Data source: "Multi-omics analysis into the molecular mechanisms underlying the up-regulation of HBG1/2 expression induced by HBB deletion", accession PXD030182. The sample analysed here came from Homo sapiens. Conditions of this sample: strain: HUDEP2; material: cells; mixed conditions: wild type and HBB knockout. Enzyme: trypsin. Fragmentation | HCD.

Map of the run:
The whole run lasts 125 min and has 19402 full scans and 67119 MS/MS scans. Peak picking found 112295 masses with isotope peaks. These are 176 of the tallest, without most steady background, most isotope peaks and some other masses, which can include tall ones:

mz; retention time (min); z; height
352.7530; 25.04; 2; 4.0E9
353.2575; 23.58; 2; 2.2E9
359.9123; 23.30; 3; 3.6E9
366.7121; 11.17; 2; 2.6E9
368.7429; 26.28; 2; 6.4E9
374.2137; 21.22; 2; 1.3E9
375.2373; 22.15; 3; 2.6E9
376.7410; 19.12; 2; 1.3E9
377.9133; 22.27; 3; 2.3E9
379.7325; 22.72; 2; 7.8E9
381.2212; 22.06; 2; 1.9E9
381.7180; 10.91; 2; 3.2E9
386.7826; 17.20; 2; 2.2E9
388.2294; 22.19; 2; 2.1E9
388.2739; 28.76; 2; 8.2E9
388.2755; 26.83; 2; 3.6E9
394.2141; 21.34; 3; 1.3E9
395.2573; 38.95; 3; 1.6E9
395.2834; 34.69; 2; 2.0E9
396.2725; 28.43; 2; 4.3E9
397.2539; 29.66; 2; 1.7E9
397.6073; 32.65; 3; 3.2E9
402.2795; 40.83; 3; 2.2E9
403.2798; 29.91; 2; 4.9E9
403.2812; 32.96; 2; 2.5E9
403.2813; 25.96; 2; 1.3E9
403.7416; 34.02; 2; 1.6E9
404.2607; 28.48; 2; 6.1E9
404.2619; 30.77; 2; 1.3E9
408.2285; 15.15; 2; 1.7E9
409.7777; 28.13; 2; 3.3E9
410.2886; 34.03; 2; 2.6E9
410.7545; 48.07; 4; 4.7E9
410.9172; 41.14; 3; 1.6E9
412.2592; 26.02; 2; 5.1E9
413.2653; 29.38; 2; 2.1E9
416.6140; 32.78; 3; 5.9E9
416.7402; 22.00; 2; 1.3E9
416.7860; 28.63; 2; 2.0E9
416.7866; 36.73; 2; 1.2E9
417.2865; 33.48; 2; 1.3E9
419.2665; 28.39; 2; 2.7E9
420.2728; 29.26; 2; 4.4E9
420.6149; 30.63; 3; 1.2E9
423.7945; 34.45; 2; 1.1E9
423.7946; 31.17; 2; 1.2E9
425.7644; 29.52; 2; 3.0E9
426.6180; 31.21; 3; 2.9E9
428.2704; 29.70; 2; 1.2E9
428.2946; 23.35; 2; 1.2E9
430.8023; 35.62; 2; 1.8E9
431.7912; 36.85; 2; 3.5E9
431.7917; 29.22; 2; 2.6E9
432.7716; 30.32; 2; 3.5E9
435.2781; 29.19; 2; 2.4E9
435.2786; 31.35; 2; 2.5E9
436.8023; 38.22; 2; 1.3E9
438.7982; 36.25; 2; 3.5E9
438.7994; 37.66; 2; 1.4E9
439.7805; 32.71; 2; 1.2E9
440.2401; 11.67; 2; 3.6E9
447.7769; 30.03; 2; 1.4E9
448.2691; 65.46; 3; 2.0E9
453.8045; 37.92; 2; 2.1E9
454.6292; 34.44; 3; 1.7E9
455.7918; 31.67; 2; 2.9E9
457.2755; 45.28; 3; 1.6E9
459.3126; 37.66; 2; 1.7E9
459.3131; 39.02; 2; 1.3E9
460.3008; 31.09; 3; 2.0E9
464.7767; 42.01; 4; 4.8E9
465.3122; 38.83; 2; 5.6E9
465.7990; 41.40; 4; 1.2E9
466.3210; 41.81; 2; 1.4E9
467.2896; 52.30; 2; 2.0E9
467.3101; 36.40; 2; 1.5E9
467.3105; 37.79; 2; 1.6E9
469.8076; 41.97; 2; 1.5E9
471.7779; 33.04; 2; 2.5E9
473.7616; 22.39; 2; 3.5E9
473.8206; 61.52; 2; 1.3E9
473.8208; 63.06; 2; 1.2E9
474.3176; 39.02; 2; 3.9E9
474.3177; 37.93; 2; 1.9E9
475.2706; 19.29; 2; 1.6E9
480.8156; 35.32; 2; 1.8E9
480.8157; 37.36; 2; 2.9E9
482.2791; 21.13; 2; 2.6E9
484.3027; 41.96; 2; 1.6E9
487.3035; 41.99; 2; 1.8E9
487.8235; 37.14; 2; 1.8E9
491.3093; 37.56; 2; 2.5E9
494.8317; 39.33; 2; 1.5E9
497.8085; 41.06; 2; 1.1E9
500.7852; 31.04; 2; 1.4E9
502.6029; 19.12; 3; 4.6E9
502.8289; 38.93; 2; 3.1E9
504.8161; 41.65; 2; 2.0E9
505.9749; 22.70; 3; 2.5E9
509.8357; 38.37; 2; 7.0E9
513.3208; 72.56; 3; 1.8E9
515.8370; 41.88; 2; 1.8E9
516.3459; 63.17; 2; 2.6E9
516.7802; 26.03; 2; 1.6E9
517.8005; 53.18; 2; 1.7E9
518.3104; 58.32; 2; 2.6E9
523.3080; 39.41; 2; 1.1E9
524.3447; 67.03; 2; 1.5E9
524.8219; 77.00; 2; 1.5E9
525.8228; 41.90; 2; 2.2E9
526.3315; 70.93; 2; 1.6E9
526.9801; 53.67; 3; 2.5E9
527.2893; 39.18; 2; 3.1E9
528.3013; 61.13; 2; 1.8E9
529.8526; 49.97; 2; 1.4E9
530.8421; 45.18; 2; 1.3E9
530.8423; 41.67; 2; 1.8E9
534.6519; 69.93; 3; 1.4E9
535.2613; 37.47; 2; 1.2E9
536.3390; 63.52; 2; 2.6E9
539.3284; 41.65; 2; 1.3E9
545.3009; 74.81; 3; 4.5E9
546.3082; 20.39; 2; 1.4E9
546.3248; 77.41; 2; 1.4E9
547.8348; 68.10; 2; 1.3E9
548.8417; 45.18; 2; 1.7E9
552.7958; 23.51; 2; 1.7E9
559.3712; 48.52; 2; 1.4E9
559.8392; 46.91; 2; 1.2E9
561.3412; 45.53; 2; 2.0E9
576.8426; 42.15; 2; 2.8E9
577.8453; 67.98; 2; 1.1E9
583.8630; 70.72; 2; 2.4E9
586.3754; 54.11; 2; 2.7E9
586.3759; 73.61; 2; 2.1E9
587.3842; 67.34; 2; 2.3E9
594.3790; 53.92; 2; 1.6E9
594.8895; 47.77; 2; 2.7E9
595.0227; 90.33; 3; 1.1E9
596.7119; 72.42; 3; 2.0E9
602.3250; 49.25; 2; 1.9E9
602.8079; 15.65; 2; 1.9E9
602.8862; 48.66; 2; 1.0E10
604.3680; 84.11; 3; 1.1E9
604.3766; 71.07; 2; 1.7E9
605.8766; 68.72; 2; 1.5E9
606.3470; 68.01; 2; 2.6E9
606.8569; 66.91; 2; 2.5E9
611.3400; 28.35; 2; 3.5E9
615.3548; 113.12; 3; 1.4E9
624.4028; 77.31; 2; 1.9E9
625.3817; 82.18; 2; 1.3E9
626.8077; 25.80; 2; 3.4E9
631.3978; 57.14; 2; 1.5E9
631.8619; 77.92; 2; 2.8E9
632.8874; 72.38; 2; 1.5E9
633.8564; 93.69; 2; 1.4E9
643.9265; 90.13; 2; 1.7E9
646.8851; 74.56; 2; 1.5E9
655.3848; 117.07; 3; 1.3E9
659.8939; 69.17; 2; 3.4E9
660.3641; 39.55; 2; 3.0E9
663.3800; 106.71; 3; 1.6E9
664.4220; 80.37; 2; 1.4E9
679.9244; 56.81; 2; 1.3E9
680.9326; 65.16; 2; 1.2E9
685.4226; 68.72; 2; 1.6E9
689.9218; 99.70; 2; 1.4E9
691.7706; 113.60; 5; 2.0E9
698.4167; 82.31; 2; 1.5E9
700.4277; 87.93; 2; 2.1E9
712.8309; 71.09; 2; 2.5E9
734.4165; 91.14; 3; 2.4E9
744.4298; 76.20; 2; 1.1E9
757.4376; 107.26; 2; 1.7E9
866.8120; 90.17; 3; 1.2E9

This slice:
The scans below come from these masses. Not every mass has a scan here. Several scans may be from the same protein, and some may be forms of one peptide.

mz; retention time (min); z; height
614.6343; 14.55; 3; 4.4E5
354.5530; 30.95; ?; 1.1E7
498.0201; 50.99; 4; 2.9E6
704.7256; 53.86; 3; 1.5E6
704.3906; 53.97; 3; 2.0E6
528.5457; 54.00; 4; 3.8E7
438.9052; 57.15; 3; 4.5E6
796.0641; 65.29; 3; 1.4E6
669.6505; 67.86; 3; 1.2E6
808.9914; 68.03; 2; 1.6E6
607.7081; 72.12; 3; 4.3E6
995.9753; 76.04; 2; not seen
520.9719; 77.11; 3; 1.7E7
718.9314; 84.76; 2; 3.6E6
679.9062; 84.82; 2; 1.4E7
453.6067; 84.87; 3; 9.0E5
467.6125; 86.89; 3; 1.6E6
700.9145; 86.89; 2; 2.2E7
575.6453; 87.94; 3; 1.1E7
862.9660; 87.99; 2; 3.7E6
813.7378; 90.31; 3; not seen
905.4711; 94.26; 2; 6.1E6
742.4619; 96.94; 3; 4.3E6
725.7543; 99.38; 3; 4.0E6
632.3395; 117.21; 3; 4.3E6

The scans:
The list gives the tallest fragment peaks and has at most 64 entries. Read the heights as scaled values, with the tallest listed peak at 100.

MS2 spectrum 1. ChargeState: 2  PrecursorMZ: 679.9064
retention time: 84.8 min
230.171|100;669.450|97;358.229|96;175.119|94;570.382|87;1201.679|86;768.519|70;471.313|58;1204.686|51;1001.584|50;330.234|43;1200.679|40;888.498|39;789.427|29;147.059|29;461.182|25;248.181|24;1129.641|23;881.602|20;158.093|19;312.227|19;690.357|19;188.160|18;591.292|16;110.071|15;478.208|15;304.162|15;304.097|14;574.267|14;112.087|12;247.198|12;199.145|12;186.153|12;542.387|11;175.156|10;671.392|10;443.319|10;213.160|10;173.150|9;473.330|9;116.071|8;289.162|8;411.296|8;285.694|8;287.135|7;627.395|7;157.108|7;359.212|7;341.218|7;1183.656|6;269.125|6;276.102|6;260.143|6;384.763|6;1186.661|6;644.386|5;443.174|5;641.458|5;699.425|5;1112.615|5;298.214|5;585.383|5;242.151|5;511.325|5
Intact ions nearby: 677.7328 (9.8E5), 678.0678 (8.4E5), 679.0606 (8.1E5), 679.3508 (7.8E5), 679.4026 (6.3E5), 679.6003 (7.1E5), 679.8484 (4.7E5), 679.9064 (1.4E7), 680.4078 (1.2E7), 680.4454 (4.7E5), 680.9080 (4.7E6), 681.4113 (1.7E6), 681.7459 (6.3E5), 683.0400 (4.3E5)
Plausible peptides:
  [+229.1629]-QLVVVLC[+71.0371]ER, good
Protein: Nuclear pore complex protein Nup160 (NUP160, Q12769)
Labelled peaks: {"Imm-R-NH3": 112.087, "y1-H2O": 157.108, "y1-NH3": 158.093, "y1": 175.119, "internal VV": 199.145, "internal LV": 213.160, "intact tag": 230.171, "internal C[+71.0371]E-CO": 276.102, "y2-NH3": 287.135, "internal VVV": 298.214, "internal C[+71.0371]E": 304.097, "y2": 304.162, "internal LVV": 312.227, "a1": 330.234, "b1": 358.229, "internal LVVV": 411.296, "a2": 443.319, "y3-NH3": 461.182, "b2": 471.313, "y3": 478.208, "a3": 542.387, "b3": 570.382, "y4-NH3": 574.267, "y4": 591.292, "a4": 641.458, "b4": 669.450, "prec-NH3^2+": 671.392, "y5": 690.357, "b5": 768.519, "y6": 789.427, "b6": 881.602, "y7": 888.498, "y8": 1001.584}

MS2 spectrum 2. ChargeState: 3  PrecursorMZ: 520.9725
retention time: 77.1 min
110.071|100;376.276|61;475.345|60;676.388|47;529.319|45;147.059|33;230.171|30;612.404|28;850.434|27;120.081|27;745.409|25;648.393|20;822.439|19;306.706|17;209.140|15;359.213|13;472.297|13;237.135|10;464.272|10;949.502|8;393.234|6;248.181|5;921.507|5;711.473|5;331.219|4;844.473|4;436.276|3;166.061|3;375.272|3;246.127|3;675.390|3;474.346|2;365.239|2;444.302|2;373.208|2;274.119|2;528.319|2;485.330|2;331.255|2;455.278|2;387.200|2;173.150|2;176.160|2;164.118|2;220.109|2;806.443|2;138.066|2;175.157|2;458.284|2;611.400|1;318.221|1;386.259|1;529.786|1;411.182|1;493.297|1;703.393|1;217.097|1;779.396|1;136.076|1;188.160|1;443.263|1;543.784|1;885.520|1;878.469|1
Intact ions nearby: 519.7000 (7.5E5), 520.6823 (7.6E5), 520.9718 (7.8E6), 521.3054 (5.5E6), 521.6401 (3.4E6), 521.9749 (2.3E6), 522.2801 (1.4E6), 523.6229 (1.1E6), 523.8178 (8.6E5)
Plausible peptides:
  [+229.1629]-ELGFC[+71.0371]VHVK[+229.1629], good
Protein: Cyclin-L1 (CCNL1, Q9UK58) (or a close relative)
Labelled peaks: {"Imm-H": 110.071, "Imm-F": 120.081, "internal VH-CO": 209.140, "intact tag": 230.171, "internal VH": 237.135, "y3^2+": 306.706, "a1": 331.219, "b1": 359.213, "y1": 376.276, "internal C[+71.0371]VH": 411.182, "y5^2+": 443.263, "a2": 444.302, "b2": 472.297, "y2": 475.345, "b3": 529.319, "b7^2+": 543.784, "y3": 612.404, "a4": 648.393, "b4": 676.388, "y4": 711.473, "a5": 822.439, "b5": 850.434, "y5": 885.520, "a6": 921.507, "b6": 949.502}

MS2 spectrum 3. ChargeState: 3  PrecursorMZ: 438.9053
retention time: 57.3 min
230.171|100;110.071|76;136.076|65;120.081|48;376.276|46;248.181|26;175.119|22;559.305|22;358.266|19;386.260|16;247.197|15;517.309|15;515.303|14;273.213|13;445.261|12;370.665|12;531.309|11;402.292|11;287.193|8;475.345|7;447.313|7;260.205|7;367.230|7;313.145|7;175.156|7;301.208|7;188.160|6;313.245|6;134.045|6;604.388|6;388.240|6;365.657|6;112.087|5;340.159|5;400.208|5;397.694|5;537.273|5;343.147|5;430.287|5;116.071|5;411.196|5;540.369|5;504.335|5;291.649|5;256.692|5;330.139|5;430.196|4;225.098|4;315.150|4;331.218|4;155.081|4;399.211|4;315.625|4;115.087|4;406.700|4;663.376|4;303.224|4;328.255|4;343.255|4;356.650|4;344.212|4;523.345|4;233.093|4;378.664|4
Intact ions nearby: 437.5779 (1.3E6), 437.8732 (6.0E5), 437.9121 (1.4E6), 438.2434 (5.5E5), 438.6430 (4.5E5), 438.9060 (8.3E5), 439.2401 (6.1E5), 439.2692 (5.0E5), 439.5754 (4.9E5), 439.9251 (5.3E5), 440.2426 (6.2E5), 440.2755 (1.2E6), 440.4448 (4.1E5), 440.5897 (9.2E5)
Plausible peptides: no reliable match

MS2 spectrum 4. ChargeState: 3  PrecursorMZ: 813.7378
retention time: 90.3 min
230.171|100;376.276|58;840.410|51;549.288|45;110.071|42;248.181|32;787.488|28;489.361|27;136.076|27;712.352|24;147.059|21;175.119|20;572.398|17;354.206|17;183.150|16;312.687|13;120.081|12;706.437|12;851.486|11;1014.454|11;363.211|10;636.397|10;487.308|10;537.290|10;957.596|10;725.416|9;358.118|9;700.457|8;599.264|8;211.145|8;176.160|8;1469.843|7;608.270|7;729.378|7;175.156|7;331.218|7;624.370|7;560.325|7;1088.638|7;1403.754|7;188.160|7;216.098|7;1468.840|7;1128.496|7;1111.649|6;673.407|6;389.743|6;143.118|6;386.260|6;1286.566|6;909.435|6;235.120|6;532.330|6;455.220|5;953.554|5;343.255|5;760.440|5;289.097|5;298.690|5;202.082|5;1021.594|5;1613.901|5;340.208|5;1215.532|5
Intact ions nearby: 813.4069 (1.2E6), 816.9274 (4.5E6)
Plausible peptides:
  [+229.1629]-FGDYQC[+71.0371]NSAMGISQM[+15.9949]LK[+229.1629] as its M+1 isotope, good
Protein: Arginine--tRNA ligase, cytoplasmic (RARS1, P54136)
Labelled peaks: {"Imm-F": 120.081, "Imm-Y": 136.076, "intact tag": 230.171, "y1": 376.276, "y2": 489.361, "b3": 549.288, "y3-CH4SO": 572.398, "y3": 636.397, "y4-CH4SO": 700.457, "b4": 712.352, "y5-CH4SO": 787.488, "b5": 840.410, "y5": 851.486, "y7-CH4SO": 957.596, "b6": 1014.454, "y7": 1021.594, "y8-CH4SO": 1088.638, "b7": 1128.496, "b8": 1215.532, "b9": 1286.566}

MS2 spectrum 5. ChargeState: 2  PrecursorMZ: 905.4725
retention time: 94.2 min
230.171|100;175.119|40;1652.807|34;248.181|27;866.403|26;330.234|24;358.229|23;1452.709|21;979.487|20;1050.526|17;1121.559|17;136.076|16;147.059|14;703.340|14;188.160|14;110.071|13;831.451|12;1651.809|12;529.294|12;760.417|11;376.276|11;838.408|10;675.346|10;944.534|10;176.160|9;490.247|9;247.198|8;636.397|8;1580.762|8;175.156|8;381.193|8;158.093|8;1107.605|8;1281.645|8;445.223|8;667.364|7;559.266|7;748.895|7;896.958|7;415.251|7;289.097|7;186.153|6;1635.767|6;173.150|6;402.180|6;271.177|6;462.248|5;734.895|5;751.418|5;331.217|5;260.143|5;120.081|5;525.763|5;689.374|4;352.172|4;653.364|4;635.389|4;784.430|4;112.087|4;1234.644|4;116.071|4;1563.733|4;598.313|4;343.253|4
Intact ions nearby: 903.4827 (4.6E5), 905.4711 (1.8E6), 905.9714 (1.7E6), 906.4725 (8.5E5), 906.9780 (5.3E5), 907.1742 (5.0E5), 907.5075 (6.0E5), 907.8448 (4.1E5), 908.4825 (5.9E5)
Plausible peptides:
  [+229.1629]-QGNC[+71.0371]YLAALNC[+71.0371]LR, good
Protein: Nuclear pore complex protein Nup160 (NUP160, Q12769)
Labelled peaks: {"Imm-R-NH3": 112.087, "Imm-Y": 136.076, "y1-NH3": 158.093, "y1": 175.119, "intact tag": 230.171, "y2-NH3": 271.177, "internal NC[+71.0371]": 289.097, "a1": 330.234, "b1": 358.229, "internal LNC[+71.0371]": 402.180, "b2": 415.251, "y3-NH3": 445.223, "y3": 462.248, "b3": 529.294, "y4-NH3": 559.266, "a4": 675.346, "y5": 689.374, "b4": 703.340, "y6": 760.417, "y7": 831.451, "a5": 838.408, "b5": 866.403, "prec-NH3^2+": 896.958, "y8": 944.534, "b6": 979.487, "b7": 1050.526, "y9": 1107.605, "b8": 1121.559, "b9": 1234.644, "y10": 1281.645, "y12": 1452.709}

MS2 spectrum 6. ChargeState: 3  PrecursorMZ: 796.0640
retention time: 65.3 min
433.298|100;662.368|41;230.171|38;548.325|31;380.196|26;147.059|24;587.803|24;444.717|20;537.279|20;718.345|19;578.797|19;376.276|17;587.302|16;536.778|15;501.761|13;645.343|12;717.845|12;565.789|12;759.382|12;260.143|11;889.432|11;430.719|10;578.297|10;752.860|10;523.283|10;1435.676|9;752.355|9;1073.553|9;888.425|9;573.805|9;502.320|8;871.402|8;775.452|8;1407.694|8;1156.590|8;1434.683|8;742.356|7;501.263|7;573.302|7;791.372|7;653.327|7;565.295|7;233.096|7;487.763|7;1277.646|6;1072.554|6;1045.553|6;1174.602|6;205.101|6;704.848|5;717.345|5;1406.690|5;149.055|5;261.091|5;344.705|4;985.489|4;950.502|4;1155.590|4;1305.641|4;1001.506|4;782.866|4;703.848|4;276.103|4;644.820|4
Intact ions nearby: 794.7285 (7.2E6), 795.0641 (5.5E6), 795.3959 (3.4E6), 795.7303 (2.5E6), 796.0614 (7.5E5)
Plausible peptides: not identified

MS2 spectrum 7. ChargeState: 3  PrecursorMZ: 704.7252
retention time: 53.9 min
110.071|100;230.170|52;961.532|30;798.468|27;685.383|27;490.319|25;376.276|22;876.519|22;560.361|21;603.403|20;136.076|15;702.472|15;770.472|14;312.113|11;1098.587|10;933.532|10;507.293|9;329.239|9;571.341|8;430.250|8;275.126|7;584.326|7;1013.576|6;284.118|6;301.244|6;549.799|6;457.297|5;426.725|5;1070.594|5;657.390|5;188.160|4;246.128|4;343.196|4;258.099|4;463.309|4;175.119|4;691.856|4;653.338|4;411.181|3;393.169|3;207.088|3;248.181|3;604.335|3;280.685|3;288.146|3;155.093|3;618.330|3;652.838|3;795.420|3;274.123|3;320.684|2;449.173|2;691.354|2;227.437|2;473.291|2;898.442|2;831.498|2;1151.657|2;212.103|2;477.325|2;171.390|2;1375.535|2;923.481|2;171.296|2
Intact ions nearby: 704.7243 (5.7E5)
Plausible peptides:
  [+229.1629]-VQNNLYHHC[+71.0371]VINK[+229.1629] as its M+1 isotope, good
Protein: Nuclear pore complex protein Nup160 (NUP160, Q12769)
Labelled peaks: {"Imm-H": 110.071, "Imm-Y": 136.076, "intact tag": 230.170, "internal C[+71.0371]V-CO": 246.128, "internal C[+71.0371]V": 274.123, "internal HH": 275.126, "internal HC[+71.0371]-CO": 284.118, "a1": 301.244, "internal HC[+71.0371]": 312.113, "b1": 329.239, "y1": 376.276, "internal HC[+71.0371]V": 411.181, "y5-NH3^2+": 430.250, "internal HHC[+71.0371]": 449.173, "b2": 457.297, "y2-NH3": 473.291, "y2": 490.319, "y6^2+": 507.293, "b7^2+": 549.799, "b3": 571.341, "y3": 603.403, "b8^2+": 618.330, "a4": 657.390, "b4": 685.383, "y4": 702.472, "a5": 770.472, "b5": 798.468, "y5": 876.519, "a6": 933.532, "b6": 961.532, "y6": 1013.576, "a7": 1070.594, "b7": 1098.587}

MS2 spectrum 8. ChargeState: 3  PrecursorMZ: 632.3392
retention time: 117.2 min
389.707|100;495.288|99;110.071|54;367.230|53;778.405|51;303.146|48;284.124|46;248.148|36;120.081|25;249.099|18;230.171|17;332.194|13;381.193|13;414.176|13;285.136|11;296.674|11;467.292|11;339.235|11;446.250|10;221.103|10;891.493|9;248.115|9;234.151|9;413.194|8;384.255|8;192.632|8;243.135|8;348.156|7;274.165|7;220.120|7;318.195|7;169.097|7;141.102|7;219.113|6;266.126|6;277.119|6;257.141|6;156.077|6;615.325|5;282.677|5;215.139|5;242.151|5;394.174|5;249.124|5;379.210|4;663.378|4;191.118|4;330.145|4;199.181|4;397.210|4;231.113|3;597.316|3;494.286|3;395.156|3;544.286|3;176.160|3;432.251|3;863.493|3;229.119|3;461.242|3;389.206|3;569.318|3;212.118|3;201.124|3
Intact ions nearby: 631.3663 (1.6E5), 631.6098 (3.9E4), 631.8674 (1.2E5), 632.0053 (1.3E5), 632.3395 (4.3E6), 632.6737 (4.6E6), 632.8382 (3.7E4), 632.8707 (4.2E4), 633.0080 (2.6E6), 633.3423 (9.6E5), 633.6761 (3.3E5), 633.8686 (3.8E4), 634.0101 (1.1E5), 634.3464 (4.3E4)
Plausible peptides:
  [TMT6plex]-HQPADLLEFALQHF, firm
Protein: cAMP-dependent protein kinase type II-beta regulatory subunit (PRKAR2B, P31323)
Labelled peaks: {"Imm-H": 110.071, "Imm-F": 120.081, "internal PA-CO": 141.102, "internal PA": 169.097, "internal FA-CO": 191.118, "internal DL-CO": 201.124, "internal LE-CO": 215.139, "internal FA": 219.113, "internal DL": 229.119, "intact tag": 230.171, "internal LQ": 242.151, "internal LE": 243.135, "b2^2+": 248.148, "internal EF-CO": 249.124, "internal QH": 266.126, "internal EF": 277.119, "internal PAD": 284.124, "y2-H2O": 285.136, "b3^2+": 296.674, "y2": 303.146, "internal EFA-H2O": 330.145, "b4^2+": 332.194, "a1": 339.235, "internal EFA": 348.156, "b1": 367.230, "internal LQH": 379.210, "b5-NH3^2+": 381.193, "b5^2+": 389.707, "internal PADL": 397.210, "y3-H2O": 413.194, "y3-NH3": 414.176, "b6^2+": 446.250, "internal LEFA": 461.242, "a2": 467.292, "b2": 495.288, "y4": 544.286, "y5": 615.325, "b4": 663.378, "b5": 778.405, "a6": 863.493, "b6": 891.493}

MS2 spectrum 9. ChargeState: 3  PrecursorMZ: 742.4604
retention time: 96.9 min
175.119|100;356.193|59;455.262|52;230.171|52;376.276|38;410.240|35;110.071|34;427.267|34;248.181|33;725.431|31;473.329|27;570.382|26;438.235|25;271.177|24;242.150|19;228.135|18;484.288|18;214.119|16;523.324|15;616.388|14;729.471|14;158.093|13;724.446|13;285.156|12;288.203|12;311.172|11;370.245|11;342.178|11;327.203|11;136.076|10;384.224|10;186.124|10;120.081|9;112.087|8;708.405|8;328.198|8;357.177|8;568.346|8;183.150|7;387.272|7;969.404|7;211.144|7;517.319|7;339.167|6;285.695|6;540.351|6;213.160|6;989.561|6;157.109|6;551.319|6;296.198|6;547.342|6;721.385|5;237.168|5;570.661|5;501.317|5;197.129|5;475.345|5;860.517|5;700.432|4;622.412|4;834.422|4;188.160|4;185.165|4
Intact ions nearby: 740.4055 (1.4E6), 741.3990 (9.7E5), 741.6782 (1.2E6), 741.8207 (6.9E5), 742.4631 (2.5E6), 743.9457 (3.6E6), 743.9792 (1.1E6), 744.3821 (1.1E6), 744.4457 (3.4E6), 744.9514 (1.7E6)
Plausible peptides: no confident match

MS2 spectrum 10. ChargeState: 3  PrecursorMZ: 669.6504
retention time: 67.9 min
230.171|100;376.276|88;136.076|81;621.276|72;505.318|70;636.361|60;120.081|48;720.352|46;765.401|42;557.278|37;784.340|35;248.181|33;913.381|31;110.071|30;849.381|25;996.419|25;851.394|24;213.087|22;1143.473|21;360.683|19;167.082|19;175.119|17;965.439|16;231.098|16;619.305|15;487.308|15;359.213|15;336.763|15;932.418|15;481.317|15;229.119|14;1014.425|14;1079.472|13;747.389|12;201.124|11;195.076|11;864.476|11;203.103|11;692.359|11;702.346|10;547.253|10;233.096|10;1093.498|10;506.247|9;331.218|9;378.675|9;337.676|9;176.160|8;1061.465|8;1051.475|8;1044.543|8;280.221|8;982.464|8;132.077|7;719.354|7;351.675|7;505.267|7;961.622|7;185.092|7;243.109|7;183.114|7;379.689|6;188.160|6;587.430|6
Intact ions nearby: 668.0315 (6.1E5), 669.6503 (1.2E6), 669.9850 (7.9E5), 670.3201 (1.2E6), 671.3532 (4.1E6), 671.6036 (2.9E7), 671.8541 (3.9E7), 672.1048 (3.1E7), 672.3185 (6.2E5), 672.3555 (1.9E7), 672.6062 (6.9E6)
Plausible peptides:
  [TMT6plex]-EM[Oxidation]DYETEVEMEK[TMT6plex], firm
Protein: Nuclear pore complex protein Nup160 (NUP160, Q12769)
Labelled peaks: {"Imm-Y": 136.076, "internal EV-CO": 201.124, "internal ET-CO": 203.103, "internal ET-H2O": 213.087, "internal EV": 229.119, "intact tag": 230.171, "internal ET": 231.098, "a1": 331.218, "b1": 359.213, "y1": 376.276, "y2-H2O": 487.308, "y2": 505.318, "b2": 506.247, "b3-CH4SO": 557.278, "b3": 621.276, "y3": 636.361, "y4-H2O": 747.389, "y4": 765.401, "b4": 784.340, "b5-CH4SO": 849.381, "y5": 864.476, "b5": 913.381, "b6-H2O": 996.419, "b6": 1014.425, "b7-CH4SO": 1079.472, "b7": 1143.473}

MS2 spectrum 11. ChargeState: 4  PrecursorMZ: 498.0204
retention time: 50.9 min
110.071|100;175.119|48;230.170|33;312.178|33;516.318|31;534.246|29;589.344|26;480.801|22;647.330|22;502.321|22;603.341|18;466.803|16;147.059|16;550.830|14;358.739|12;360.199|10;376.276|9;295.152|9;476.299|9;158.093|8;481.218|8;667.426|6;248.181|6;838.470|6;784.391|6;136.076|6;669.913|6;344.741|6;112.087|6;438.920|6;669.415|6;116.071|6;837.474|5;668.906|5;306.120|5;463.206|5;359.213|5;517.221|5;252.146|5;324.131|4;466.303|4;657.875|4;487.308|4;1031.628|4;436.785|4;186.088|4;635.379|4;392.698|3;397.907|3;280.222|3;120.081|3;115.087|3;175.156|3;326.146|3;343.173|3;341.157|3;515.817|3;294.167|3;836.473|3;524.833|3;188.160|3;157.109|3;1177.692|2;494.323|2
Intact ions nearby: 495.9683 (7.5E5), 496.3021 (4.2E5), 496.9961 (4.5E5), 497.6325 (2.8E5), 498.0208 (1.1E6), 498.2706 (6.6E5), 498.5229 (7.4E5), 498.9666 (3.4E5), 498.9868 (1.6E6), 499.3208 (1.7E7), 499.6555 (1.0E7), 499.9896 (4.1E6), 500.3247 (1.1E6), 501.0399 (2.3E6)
Plausible peptides:
  [+229.1629]-EK[+229.1629]PFAC[+71.0371]HLC[+71.0371]GQR, good
Protein: Zinc finger protein 335 (ZNF335, Q9H4Z2)
Labelled peaks: {"Imm-H": 110.071, "Imm-R-NH3": 112.087, "Imm-F": 120.081, "y1-H2O": 157.109, "y1-NH3": 158.093, "y1": 175.119, "internal GQ": 186.088, "intact tag": 230.170, "y3-NH3": 343.173, "b2^2+": 358.739, "b1": 359.213, "y3": 360.199, "y6^2+": 392.698, "b4^2+": 480.801, "b5^2+": 516.318, "y4-NH3": 517.221, "y4": 534.246, "b6^2+": 603.341, "y5": 647.330, "y6": 784.391, "b5": 1031.628}

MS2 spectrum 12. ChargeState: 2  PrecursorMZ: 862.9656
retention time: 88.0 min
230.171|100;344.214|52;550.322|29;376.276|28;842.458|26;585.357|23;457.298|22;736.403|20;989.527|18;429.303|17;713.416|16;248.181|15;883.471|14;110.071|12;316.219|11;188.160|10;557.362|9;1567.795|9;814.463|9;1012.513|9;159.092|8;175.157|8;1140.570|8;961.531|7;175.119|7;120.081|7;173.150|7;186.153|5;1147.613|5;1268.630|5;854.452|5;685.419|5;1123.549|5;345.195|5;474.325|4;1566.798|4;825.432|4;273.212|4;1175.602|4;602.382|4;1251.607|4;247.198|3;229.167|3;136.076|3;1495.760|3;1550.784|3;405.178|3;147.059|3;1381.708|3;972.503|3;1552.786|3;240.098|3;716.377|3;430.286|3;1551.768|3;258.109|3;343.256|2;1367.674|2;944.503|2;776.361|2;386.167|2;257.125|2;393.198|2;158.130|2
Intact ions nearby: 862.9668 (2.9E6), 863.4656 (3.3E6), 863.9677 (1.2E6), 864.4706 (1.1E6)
Plausible peptides:
  [+229.1629]-NLQQEFWC[+71.0371]K[+229.1629], good
Protein: Nuclear pore complex protein Nup160 (NUP160, Q12769)
Labelled peaks: {"Imm-F": 120.081, "Imm-W": 159.092, "intact tag": 230.171, "internal QE-H2O": 240.098, "internal QQ": 257.125, "internal QE": 258.109, "a1": 316.219, "b1": 344.214, "y1": 376.276, "internal QQE": 386.167, "internal QEF": 405.178, "a2": 429.303, "b2": 457.298, "y2": 550.322, "a3": 557.362, "b3": 585.357, "a4": 685.419, "b4": 713.416, "y3": 736.403, "a5": 814.463, "b5-NH3": 825.432, "b5": 842.458, "prec-NH3^2+": 854.452, "y4": 883.471, "a6": 961.531, "b6-NH3": 972.503, "b6": 989.527, "y5": 1012.513, "y6-NH3": 1123.549, "y6": 1140.570, "a7": 1147.613, "b7": 1175.602, "y7-NH3": 1251.607, "y7": 1268.630, "y8": 1381.708}

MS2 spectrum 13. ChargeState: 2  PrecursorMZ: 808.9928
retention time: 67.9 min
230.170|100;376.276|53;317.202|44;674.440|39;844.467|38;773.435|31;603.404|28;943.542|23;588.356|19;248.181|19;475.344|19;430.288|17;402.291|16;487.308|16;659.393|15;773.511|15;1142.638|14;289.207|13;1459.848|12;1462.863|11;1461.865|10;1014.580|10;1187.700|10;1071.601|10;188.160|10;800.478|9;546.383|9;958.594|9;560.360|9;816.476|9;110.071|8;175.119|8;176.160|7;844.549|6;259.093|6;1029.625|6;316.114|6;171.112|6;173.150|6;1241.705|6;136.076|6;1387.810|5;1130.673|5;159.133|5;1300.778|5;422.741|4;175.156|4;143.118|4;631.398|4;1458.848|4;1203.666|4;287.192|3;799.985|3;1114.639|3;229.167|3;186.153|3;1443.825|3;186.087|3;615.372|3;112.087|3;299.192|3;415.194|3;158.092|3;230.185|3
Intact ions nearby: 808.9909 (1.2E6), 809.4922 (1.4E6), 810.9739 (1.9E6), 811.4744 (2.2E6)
Plausible peptides:
  [TMT6plex]-SIGTANAVAGAVK[TMT6plex], firm
Protein: Nuclear pore complex protein Nup160 (NUP160, Q12769)
Labelled peaks: {"internal IG-CO": 143.118, "internal AN-CO": 158.092, "internal IG": 171.112, "internal AN": 186.087, "intact tag": 230.170, "a1": 289.207, "b1": 317.202, "y1": 376.276, "a2": 402.291, "b2": 430.288, "y2": 475.344, "b3": 487.308, "y3": 546.383, "a4": 560.360, "b4": 588.356, "y4": 603.404, "a5": 631.398, "b5": 659.393, "y5": 674.440, "b6": 773.435, "y6": 773.511, "prec-H2O^2+": 799.985, "prec-NH3^2+": 800.478, "a7": 816.476, "b7": 844.467, "y7": 844.549, "b8": 943.542, "y8": 958.594, "b9": 1014.580, "y9": 1029.625, "b10": 1071.601, "a11": 1114.639, "y10": 1130.673, "b11": 1142.638, "y11": 1187.700, "b12": 1241.705, "y12": 1300.778}

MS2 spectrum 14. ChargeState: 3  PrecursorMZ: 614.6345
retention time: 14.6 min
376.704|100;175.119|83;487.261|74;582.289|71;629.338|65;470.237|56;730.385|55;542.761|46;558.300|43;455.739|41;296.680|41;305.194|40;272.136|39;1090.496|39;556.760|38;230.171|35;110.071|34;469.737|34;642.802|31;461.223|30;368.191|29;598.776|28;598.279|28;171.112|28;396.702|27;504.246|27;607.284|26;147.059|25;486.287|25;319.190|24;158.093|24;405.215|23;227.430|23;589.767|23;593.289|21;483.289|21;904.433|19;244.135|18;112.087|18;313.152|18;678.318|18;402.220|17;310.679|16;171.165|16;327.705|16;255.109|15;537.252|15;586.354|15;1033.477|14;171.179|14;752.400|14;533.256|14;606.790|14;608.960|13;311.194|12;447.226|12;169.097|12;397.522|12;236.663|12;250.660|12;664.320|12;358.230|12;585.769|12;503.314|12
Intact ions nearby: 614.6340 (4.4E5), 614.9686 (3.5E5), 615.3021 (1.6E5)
Plausible peptides:
  [+229.1629]-RNHDGEC[+71.0371]TAAPTNR, good
Protein: Nuclear pore complex protein Nup160 (NUP160, Q12769)
Labelled peaks: {"Imm-H": 110.071, "Imm-R-NH3": 112.087, "y1-NH3": 158.093, "internal AP": 169.097, "y1": 175.119, "intact tag": 230.171, "y4^2+": 244.135, "b2^2+": 250.660, "y2-NH3": 272.136, "b3-NH3^2+": 310.679, "internal PTN": 313.152, "b3^2+": 319.190, "b4-NH3^2+": 368.191, "b4^2+": 376.704, "b5-NH3^2+": 396.702, "b5^2+": 405.215, "b6-NH3^2+": 461.223, "b6^2+": 469.737, "y4-NH3": 470.237, "b2-NH3": 483.289, "y4": 487.261, "b7^2+": 556.760, "y5": 558.300, "b8-H2O^2+": 598.279, "b8-NH3^2+": 598.776, "b8^2+": 607.284, "prec-NH3^3+": 608.960, "y6": 629.338, "b9^2+": 642.802, "b10^2+": 678.318, "y7": 730.385, "b4": 752.400, "y8": 904.433, "y9": 1033.477, "y10": 1090.496}

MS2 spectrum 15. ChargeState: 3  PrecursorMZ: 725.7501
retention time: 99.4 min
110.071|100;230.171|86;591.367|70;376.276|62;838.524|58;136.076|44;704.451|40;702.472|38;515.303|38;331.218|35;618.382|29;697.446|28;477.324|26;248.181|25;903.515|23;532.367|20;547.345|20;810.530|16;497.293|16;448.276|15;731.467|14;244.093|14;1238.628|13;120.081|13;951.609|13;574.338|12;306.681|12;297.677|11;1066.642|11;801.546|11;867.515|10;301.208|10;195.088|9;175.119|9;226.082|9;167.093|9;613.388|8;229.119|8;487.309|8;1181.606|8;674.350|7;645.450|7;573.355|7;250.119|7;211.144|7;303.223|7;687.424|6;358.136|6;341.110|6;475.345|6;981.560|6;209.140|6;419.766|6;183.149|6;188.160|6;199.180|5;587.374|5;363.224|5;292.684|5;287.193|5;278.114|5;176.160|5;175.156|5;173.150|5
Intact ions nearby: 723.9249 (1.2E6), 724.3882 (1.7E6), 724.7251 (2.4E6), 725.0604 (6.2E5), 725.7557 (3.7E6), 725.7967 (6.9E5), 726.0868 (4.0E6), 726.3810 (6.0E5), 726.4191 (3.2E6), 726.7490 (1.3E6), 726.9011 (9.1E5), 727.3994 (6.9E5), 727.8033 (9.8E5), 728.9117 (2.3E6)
Plausible peptides:
  [TMT6plex]-TPSPLILDQNYINTK[TMT6plex], firm
Protein: Cyclin-L1 (CCNL1, Q9UK58)
Labelled peaks: {"Imm-Y": 136.076, "internal PL-CO": 183.149, "internal PL": 211.144, "internal LD": 229.119, "intact tag": 230.171, "internal DQ": 244.093, "internal NY-CO": 250.119, "internal NY": 278.114, "a1": 303.223, "b1": 331.218, "internal DQN": 358.136, "y1": 376.276, "y2": 477.324, "a3": 487.309, "b3-H2O": 497.293, "b3": 515.303, "y3-H2O": 573.355, "y3-NH3": 574.338, "y3": 591.367, "y4-NH3": 687.424, "y4": 704.451, "a6": 810.530, "b6": 838.524, "y5": 867.515, "b7": 951.609, "y6": 981.560, "b8": 1066.642}

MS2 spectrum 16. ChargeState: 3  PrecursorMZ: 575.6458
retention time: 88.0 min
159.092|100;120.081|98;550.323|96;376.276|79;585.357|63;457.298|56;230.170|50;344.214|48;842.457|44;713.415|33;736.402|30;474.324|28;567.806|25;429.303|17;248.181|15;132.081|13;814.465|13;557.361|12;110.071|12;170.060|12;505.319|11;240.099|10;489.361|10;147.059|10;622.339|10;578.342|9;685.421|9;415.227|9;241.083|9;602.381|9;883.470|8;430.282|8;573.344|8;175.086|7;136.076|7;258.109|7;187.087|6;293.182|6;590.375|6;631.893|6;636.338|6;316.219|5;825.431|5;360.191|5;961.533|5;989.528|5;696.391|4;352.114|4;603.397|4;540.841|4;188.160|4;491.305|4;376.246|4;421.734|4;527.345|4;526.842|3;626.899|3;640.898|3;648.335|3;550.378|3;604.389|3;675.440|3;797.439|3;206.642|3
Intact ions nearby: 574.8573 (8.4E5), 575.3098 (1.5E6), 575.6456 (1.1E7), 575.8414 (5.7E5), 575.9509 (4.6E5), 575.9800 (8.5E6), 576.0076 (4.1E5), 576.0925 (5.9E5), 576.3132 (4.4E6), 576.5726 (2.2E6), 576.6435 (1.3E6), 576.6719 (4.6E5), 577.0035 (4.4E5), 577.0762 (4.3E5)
Same neutral mass as scan 12, at another charge and at about the same time. The peaks in common include scan 12's b3, b4, b5, b6, y1, y2, y3 and y4.
Plausible peptides:
  [+229.1629]-NLQQEFWC[+71.0371]K[+229.1629], good
Protein: Nuclear pore complex protein Nup160 (NUP160, Q12769)
Labelled peaks: {"Imm-F": 120.081, "Imm-W": 159.092, "intact tag": 230.170, "internal QE-H2O": 240.099, "internal QE": 258.109, "a1": 316.219, "b1": 344.214, "y3-NH3^2+": 360.191, "y1": 376.276, "a2": 429.303, "b2": 457.298, "y2": 550.323, "a3": 557.361, "b3": 585.357, "a4": 685.421, "b4-NH3": 696.391, "b4": 713.415, "y3": 736.402, "a5": 814.465, "b5-NH3": 825.431, "b5": 842.457, "y4": 883.470, "a6": 961.533, "b6": 989.528}

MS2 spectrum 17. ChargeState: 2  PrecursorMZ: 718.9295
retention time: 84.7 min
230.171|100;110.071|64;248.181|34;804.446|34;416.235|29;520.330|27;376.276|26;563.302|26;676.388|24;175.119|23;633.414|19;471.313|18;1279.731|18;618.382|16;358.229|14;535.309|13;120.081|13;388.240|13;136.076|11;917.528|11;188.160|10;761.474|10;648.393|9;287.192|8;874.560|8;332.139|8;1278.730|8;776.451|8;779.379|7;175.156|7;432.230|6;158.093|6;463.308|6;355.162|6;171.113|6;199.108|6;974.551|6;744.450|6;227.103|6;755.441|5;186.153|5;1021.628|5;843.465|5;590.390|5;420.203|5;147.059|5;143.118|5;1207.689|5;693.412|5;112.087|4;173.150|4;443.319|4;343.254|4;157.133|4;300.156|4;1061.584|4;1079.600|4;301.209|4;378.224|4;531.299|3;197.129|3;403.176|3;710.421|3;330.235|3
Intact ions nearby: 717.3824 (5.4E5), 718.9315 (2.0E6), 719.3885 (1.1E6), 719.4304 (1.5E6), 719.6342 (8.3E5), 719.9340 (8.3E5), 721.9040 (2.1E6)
Plausible peptides:
  [TMT6plex]-GEFLQLGSK[TMT6plex], firm
Protein: All trans-polyprenyl-diphosphate synthase PDSS1 (PDSS1, Q5T2R2)
Labelled peaks: {"Imm-F": 120.081, "intact tag": 230.171, "b1": 287.192, "y1": 376.276, "a2": 388.240, "b2": 416.235, "y2": 463.308, "y3": 520.330, "a3": 535.309, "b3": 563.302, "y4": 633.414, "a4": 648.393, "b4": 676.388, "prec-NH3^2+": 710.421, "y5-NH3": 744.450, "y5": 761.474, "a5": 776.451, "b5": 804.446, "y6": 874.560, "b6": 917.528, "b7": 974.551, "y7": 1021.628, "b8": 1061.584}

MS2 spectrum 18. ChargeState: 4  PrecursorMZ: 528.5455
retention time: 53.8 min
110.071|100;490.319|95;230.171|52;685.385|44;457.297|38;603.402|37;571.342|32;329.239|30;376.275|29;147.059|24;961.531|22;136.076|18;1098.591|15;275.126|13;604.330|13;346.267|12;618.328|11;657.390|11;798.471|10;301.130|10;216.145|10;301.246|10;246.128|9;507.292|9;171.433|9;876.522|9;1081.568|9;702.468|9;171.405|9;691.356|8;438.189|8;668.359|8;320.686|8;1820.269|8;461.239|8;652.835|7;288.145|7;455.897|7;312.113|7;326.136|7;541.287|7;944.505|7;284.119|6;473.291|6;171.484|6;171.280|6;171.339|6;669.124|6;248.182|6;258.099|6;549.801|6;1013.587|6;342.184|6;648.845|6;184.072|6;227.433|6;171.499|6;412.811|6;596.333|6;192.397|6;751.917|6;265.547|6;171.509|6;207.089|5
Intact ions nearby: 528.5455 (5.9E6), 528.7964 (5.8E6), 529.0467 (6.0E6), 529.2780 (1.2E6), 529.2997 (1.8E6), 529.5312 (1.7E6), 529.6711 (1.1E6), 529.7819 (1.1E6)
Plausible peptides:
  [+229.1629]-VQNNLYHHC[+71.0371]VINK[+229.1629], good
Protein: Nuclear pore complex protein Nup160 (NUP160, Q12769)
Labelled peaks: {"Imm-H": 110.071, "Imm-Y": 136.076, "intact tag": 230.171, "internal HH": 275.126, "internal HC[+71.0371]-CO": 284.119, "internal YH": 301.130, "a1": 301.246, "internal HC[+71.0371]": 312.113, "b1": 329.239, "y1": 376.275, "internal YHH": 438.189, "b2": 457.297, "y2-NH3": 473.291, "y2": 490.319, "y6^2+": 507.292, "b11^3+": 541.287, "b7^2+": 549.801, "b3": 571.342, "y3": 603.402, "b8^2+": 618.328, "y8-NH3^2+": 648.845, "a4": 657.390, "b4-NH3": 668.359, "b4": 685.385, "y4": 702.468, "b5": 798.471, "y5": 876.522, "b6-NH3": 944.505, "b6": 961.531, "y6": 1013.587, "b7-NH3": 1081.568, "b7": 1098.591}

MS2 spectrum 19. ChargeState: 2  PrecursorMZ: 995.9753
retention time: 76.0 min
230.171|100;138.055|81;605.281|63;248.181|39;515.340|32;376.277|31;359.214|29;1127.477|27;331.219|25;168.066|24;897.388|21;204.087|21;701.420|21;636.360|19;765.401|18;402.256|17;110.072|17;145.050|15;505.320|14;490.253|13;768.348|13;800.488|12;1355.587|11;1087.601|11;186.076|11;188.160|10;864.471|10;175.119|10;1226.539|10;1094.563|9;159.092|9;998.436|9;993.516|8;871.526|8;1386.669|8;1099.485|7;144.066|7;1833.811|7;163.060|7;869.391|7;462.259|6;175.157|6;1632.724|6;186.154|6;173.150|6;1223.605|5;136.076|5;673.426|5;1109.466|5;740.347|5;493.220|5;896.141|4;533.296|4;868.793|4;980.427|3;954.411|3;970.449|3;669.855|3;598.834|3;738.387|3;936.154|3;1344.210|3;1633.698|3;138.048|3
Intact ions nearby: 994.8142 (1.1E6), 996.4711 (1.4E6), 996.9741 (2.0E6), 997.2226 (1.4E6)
Against scan 10, this peptide measures about 15.99 Da lighter. Shared peaks include that scan's b1, y1, y2, y3, y4 and y5. Shifted by that mass: that scan's b2 to 490.253, b3 to 605.281, b4 to 768.348, b5 to 897.388, b6 to 998.436.
Plausible peptides:
  [TMT6plex]-EMDYETEVEMEK[TMT6plex], firm
Protein: Nuclear pore complex protein Nup160 (NUP160, Q12769)
Labelled peaks: {"Imm-Y": 136.076, "intact tag": 230.171, "a1": 331.219, "b1": 359.214, "y1": 376.277, "a2": 462.259, "b2": 490.253, "y2": 505.320, "b3": 605.281, "y3": 636.360, "a4": 740.347, "y4": 765.401, "b4": 768.348, "y5": 864.471, "a5": 869.391, "b5": 897.388, "b6-H2O": 980.427, "y6": 993.516, "b6": 998.436, "y7": 1094.563, "a7": 1099.485, "b7-H2O": 1109.466, "b7": 1127.477, "y8": 1223.605, "b8": 1226.539, "b9": 1355.587, "y9": 1386.669, "y11": 1632.724}

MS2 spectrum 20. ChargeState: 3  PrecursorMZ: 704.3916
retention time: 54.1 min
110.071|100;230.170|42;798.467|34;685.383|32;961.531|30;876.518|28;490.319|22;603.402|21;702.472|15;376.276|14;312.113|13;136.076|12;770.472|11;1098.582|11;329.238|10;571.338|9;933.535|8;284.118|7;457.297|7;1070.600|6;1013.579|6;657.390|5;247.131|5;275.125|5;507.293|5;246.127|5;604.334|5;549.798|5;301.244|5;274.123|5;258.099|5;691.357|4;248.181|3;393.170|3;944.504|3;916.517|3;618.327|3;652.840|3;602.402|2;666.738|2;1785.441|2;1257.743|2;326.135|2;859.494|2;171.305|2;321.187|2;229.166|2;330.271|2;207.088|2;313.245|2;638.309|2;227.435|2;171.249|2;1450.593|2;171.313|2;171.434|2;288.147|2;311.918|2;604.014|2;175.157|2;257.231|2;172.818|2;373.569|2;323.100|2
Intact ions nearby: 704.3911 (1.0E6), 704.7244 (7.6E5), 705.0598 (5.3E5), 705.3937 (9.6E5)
The same neutral mass as scan 18, at another charge and at about the same time. Shared peaks include that scan's b8^2+, y1, y2, y3, y4, y5, y6 and y6^2+.
Plausible peptides:
  [+229.1629]-VQNNLYHHC[+71.0371]VINK[+229.1629], good
Protein: Nuclear pore complex protein Nup160 (NUP160, Q12769)
Labelled peaks: {"Imm-H": 110.071, "Imm-Y": 136.076, "intact tag": 230.170, "internal C[+71.0371]V-CO": 246.127, "internal HH-CO": 247.131, "internal C[+71.0371]V": 274.123, "internal HH": 275.125, "internal HC[+71.0371]-CO": 284.118, "a1": 301.244, "internal HC[+71.0371]": 312.113, "b1": 329.238, "y1": 376.276, "b2": 457.297, "y2": 490.319, "y6^2+": 507.293, "b7^2+": 549.798, "b3": 571.338, "y3": 603.402, "b8^2+": 618.327, "a4": 657.390, "b4": 685.383, "y4": 702.472, "a5": 770.472, "b5": 798.467, "y5-NH3": 859.494, "y5": 876.518, "a6": 933.535, "b6-NH3": 944.504, "b6": 961.531, "y6": 1013.579, "a7": 1070.600, "b7": 1098.582}

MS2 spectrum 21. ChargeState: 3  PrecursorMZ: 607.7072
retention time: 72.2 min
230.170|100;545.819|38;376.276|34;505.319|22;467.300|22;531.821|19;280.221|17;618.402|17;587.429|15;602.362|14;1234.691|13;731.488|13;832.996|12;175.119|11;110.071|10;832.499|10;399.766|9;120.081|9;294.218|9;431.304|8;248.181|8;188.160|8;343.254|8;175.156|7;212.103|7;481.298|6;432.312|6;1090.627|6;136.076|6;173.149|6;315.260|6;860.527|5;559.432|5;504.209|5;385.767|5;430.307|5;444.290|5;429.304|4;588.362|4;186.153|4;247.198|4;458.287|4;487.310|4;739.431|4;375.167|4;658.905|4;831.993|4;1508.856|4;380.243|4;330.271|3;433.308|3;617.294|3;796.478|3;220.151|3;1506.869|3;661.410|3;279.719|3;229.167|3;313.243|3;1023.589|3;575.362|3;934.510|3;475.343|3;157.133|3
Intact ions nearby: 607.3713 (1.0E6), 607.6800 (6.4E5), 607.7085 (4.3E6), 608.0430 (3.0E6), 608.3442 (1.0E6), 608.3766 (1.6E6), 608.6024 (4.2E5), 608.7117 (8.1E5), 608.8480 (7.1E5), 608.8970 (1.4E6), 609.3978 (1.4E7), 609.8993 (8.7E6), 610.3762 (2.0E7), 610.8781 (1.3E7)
Plausible peptides:
  [TMT6plex]-K[TMT6plex]PNYELLEK[TMT6plex], firm
Protein: Cyclin-L1 (CCNL1, Q9UK58)
Labelled peaks: {"Imm-Y": 136.076, "intact tag": 230.170, "b1^2+": 294.218, "internal PNY": 375.167, "y1": 376.276, "b3^2+": 399.766, "b4^2+": 481.298, "y2-H2O": 487.310, "internal PNYE": 504.209, "y2": 505.319, "b5^2+": 545.819, "a1": 559.432, "b1": 587.429, "b6^2+": 602.362, "internal PNYEL": 617.294, "y3": 618.402, "b7^2+": 658.905, "y4": 731.488, "y5": 860.527, "y6": 1023.589, "b5": 1090.627, "y8": 1234.691}

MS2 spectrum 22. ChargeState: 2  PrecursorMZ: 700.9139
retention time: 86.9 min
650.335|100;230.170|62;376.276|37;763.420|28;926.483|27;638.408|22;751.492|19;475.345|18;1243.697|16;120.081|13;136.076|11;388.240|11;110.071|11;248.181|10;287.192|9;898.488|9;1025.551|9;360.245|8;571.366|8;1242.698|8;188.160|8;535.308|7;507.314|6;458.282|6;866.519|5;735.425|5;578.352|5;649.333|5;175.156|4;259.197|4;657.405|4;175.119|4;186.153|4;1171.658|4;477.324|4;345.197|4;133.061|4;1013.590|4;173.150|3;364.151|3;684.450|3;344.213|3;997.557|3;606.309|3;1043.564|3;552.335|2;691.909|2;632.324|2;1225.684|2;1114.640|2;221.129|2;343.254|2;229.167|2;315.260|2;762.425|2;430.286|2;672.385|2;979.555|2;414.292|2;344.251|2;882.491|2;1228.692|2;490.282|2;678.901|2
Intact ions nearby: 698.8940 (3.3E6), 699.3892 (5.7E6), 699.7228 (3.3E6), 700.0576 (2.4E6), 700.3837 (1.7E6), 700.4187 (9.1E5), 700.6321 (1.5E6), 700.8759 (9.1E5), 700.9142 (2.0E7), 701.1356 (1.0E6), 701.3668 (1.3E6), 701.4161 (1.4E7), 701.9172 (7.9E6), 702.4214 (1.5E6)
Plausible peptides:
  [TMT6plex]-GTFDIYVK[TMT6plex], firm
Protein: cAMP-dependent protein kinase type II-beta regulatory subunit (PRKAR2B, P31323)
Labelled peaks: {"Imm-F": 120.081, "Imm-Y": 136.076, "intact tag": 230.170, "a1": 259.197, "b1": 287.192, "a2": 360.245, "internal TFD": 364.151, "y1": 376.276, "b2": 388.240, "y2": 475.345, "a3": 507.314, "b3": 535.308, "b4-H2O": 632.324, "y3": 638.408, "b4": 650.335, "prec-H2O^2+": 691.909, "a5": 735.425, "y4": 751.492, "b5": 763.420, "y5": 866.519, "a6": 898.488, "b6": 926.483, "a7": 997.557, "y6": 1013.590, "b7": 1025.551, "y7": 1114.640}

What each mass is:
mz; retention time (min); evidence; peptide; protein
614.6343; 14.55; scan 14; [+229.1629]-RNHDGEC[+71.0371]TAAPTNR; NUP160
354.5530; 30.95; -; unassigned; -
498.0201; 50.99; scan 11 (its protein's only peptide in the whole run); [+229.1629]-EK[+229.1629]PFAC[+71.0371]HLC[+71.0371]GQR; ZNF335 (rests on one peptide)
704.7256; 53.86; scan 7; [+229.1629]-VQNNLYHHC[+71.0371]VINK[+229.1629] as its M+1 isotope; NUP160
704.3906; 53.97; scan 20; [+229.1629]-VQNNLYHHC[+71.0371]VINK[+229.1629]; NUP160
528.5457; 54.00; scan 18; [+229.1629]-VQNNLYHHC[+71.0371]VINK[+229.1629]; NUP160
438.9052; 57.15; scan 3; unassigned; -
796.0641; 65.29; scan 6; unassigned; -
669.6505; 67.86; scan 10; [TMT6plex]-EM[Oxidation]DYETEVEMEK[TMT6plex]; NUP160
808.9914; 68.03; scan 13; [TMT6plex]-SIGTANAVAGAVK[TMT6plex]; NUP160
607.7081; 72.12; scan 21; [TMT6plex]-K[TMT6plex]PNYELLEK[TMT6plex]; CCNL1
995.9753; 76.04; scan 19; [TMT6plex]-EMDYETEVEMEK[TMT6plex]; NUP160
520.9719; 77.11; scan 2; [+229.1629]-ELGFC[+71.0371]VHVK[+229.1629]; CCNL1 (or a close relative)
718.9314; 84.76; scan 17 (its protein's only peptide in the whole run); [TMT6plex]-GEFLQLGSK[TMT6plex]; PDSS1 (rests on one peptide)
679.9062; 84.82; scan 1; [+229.1629]-QLVVVLC[+71.0371]ER; NUP160
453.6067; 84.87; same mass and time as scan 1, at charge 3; [+229.1629]-QLVVVLC[+71.0371]ER; NUP160
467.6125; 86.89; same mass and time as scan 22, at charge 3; [TMT6plex]-GTFDIYVK[TMT6plex]; PRKAR2B
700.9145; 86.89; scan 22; [TMT6plex]-GTFDIYVK[TMT6plex]; PRKAR2B
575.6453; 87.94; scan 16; [+229.1629]-NLQQEFWC[+71.0371]K[+229.1629]; NUP160
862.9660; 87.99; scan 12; [+229.1629]-NLQQEFWC[+71.0371]K[+229.1629]; NUP160
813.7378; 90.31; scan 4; [+229.1629]-FGDYQC[+71.0371]NSAMGISQM[+15.9949]LK[+229.1629] as its M+1 isotope; RARS1
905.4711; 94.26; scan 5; [+229.1629]-QGNC[+71.0371]YLAALNC[+71.0371]LR; NUP160
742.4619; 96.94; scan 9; unassigned; -
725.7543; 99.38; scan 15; [TMT6plex]-TPSPLILDQNYINTK[TMT6plex]; CCNL1
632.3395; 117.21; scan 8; [TMT6plex]-HQPADLLEFALQHF; PRKAR2B

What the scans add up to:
- Scans 1, 5, 7, 10, 12, 13, 14, 16, 18, 19 and 20: 7 peptides of Nuclear pore complex protein Nup160 (NUP160, Q12769). These scans cover residues 66-78, 522-530, 678-689, 1036-1044, 1121-1133, 1160-1173 and 1301-1313 of its 1436 residues.
- Scans 2, 15 and 21: 3 peptides of Cyclin-L1 (CCNL1, Q9UK58). These scans cover residues 164-178, 191-199 and 293-301 of its 526 residues. 1 of the peptides could also come from a close relative.
- Scans 8 and 22: 2 peptides of cAMP-dependent protein kinase type II-beta regulatory subunit (PRKAR2B, P31323). These scans cover residues 23-36 and 197-204 of its 418 residues.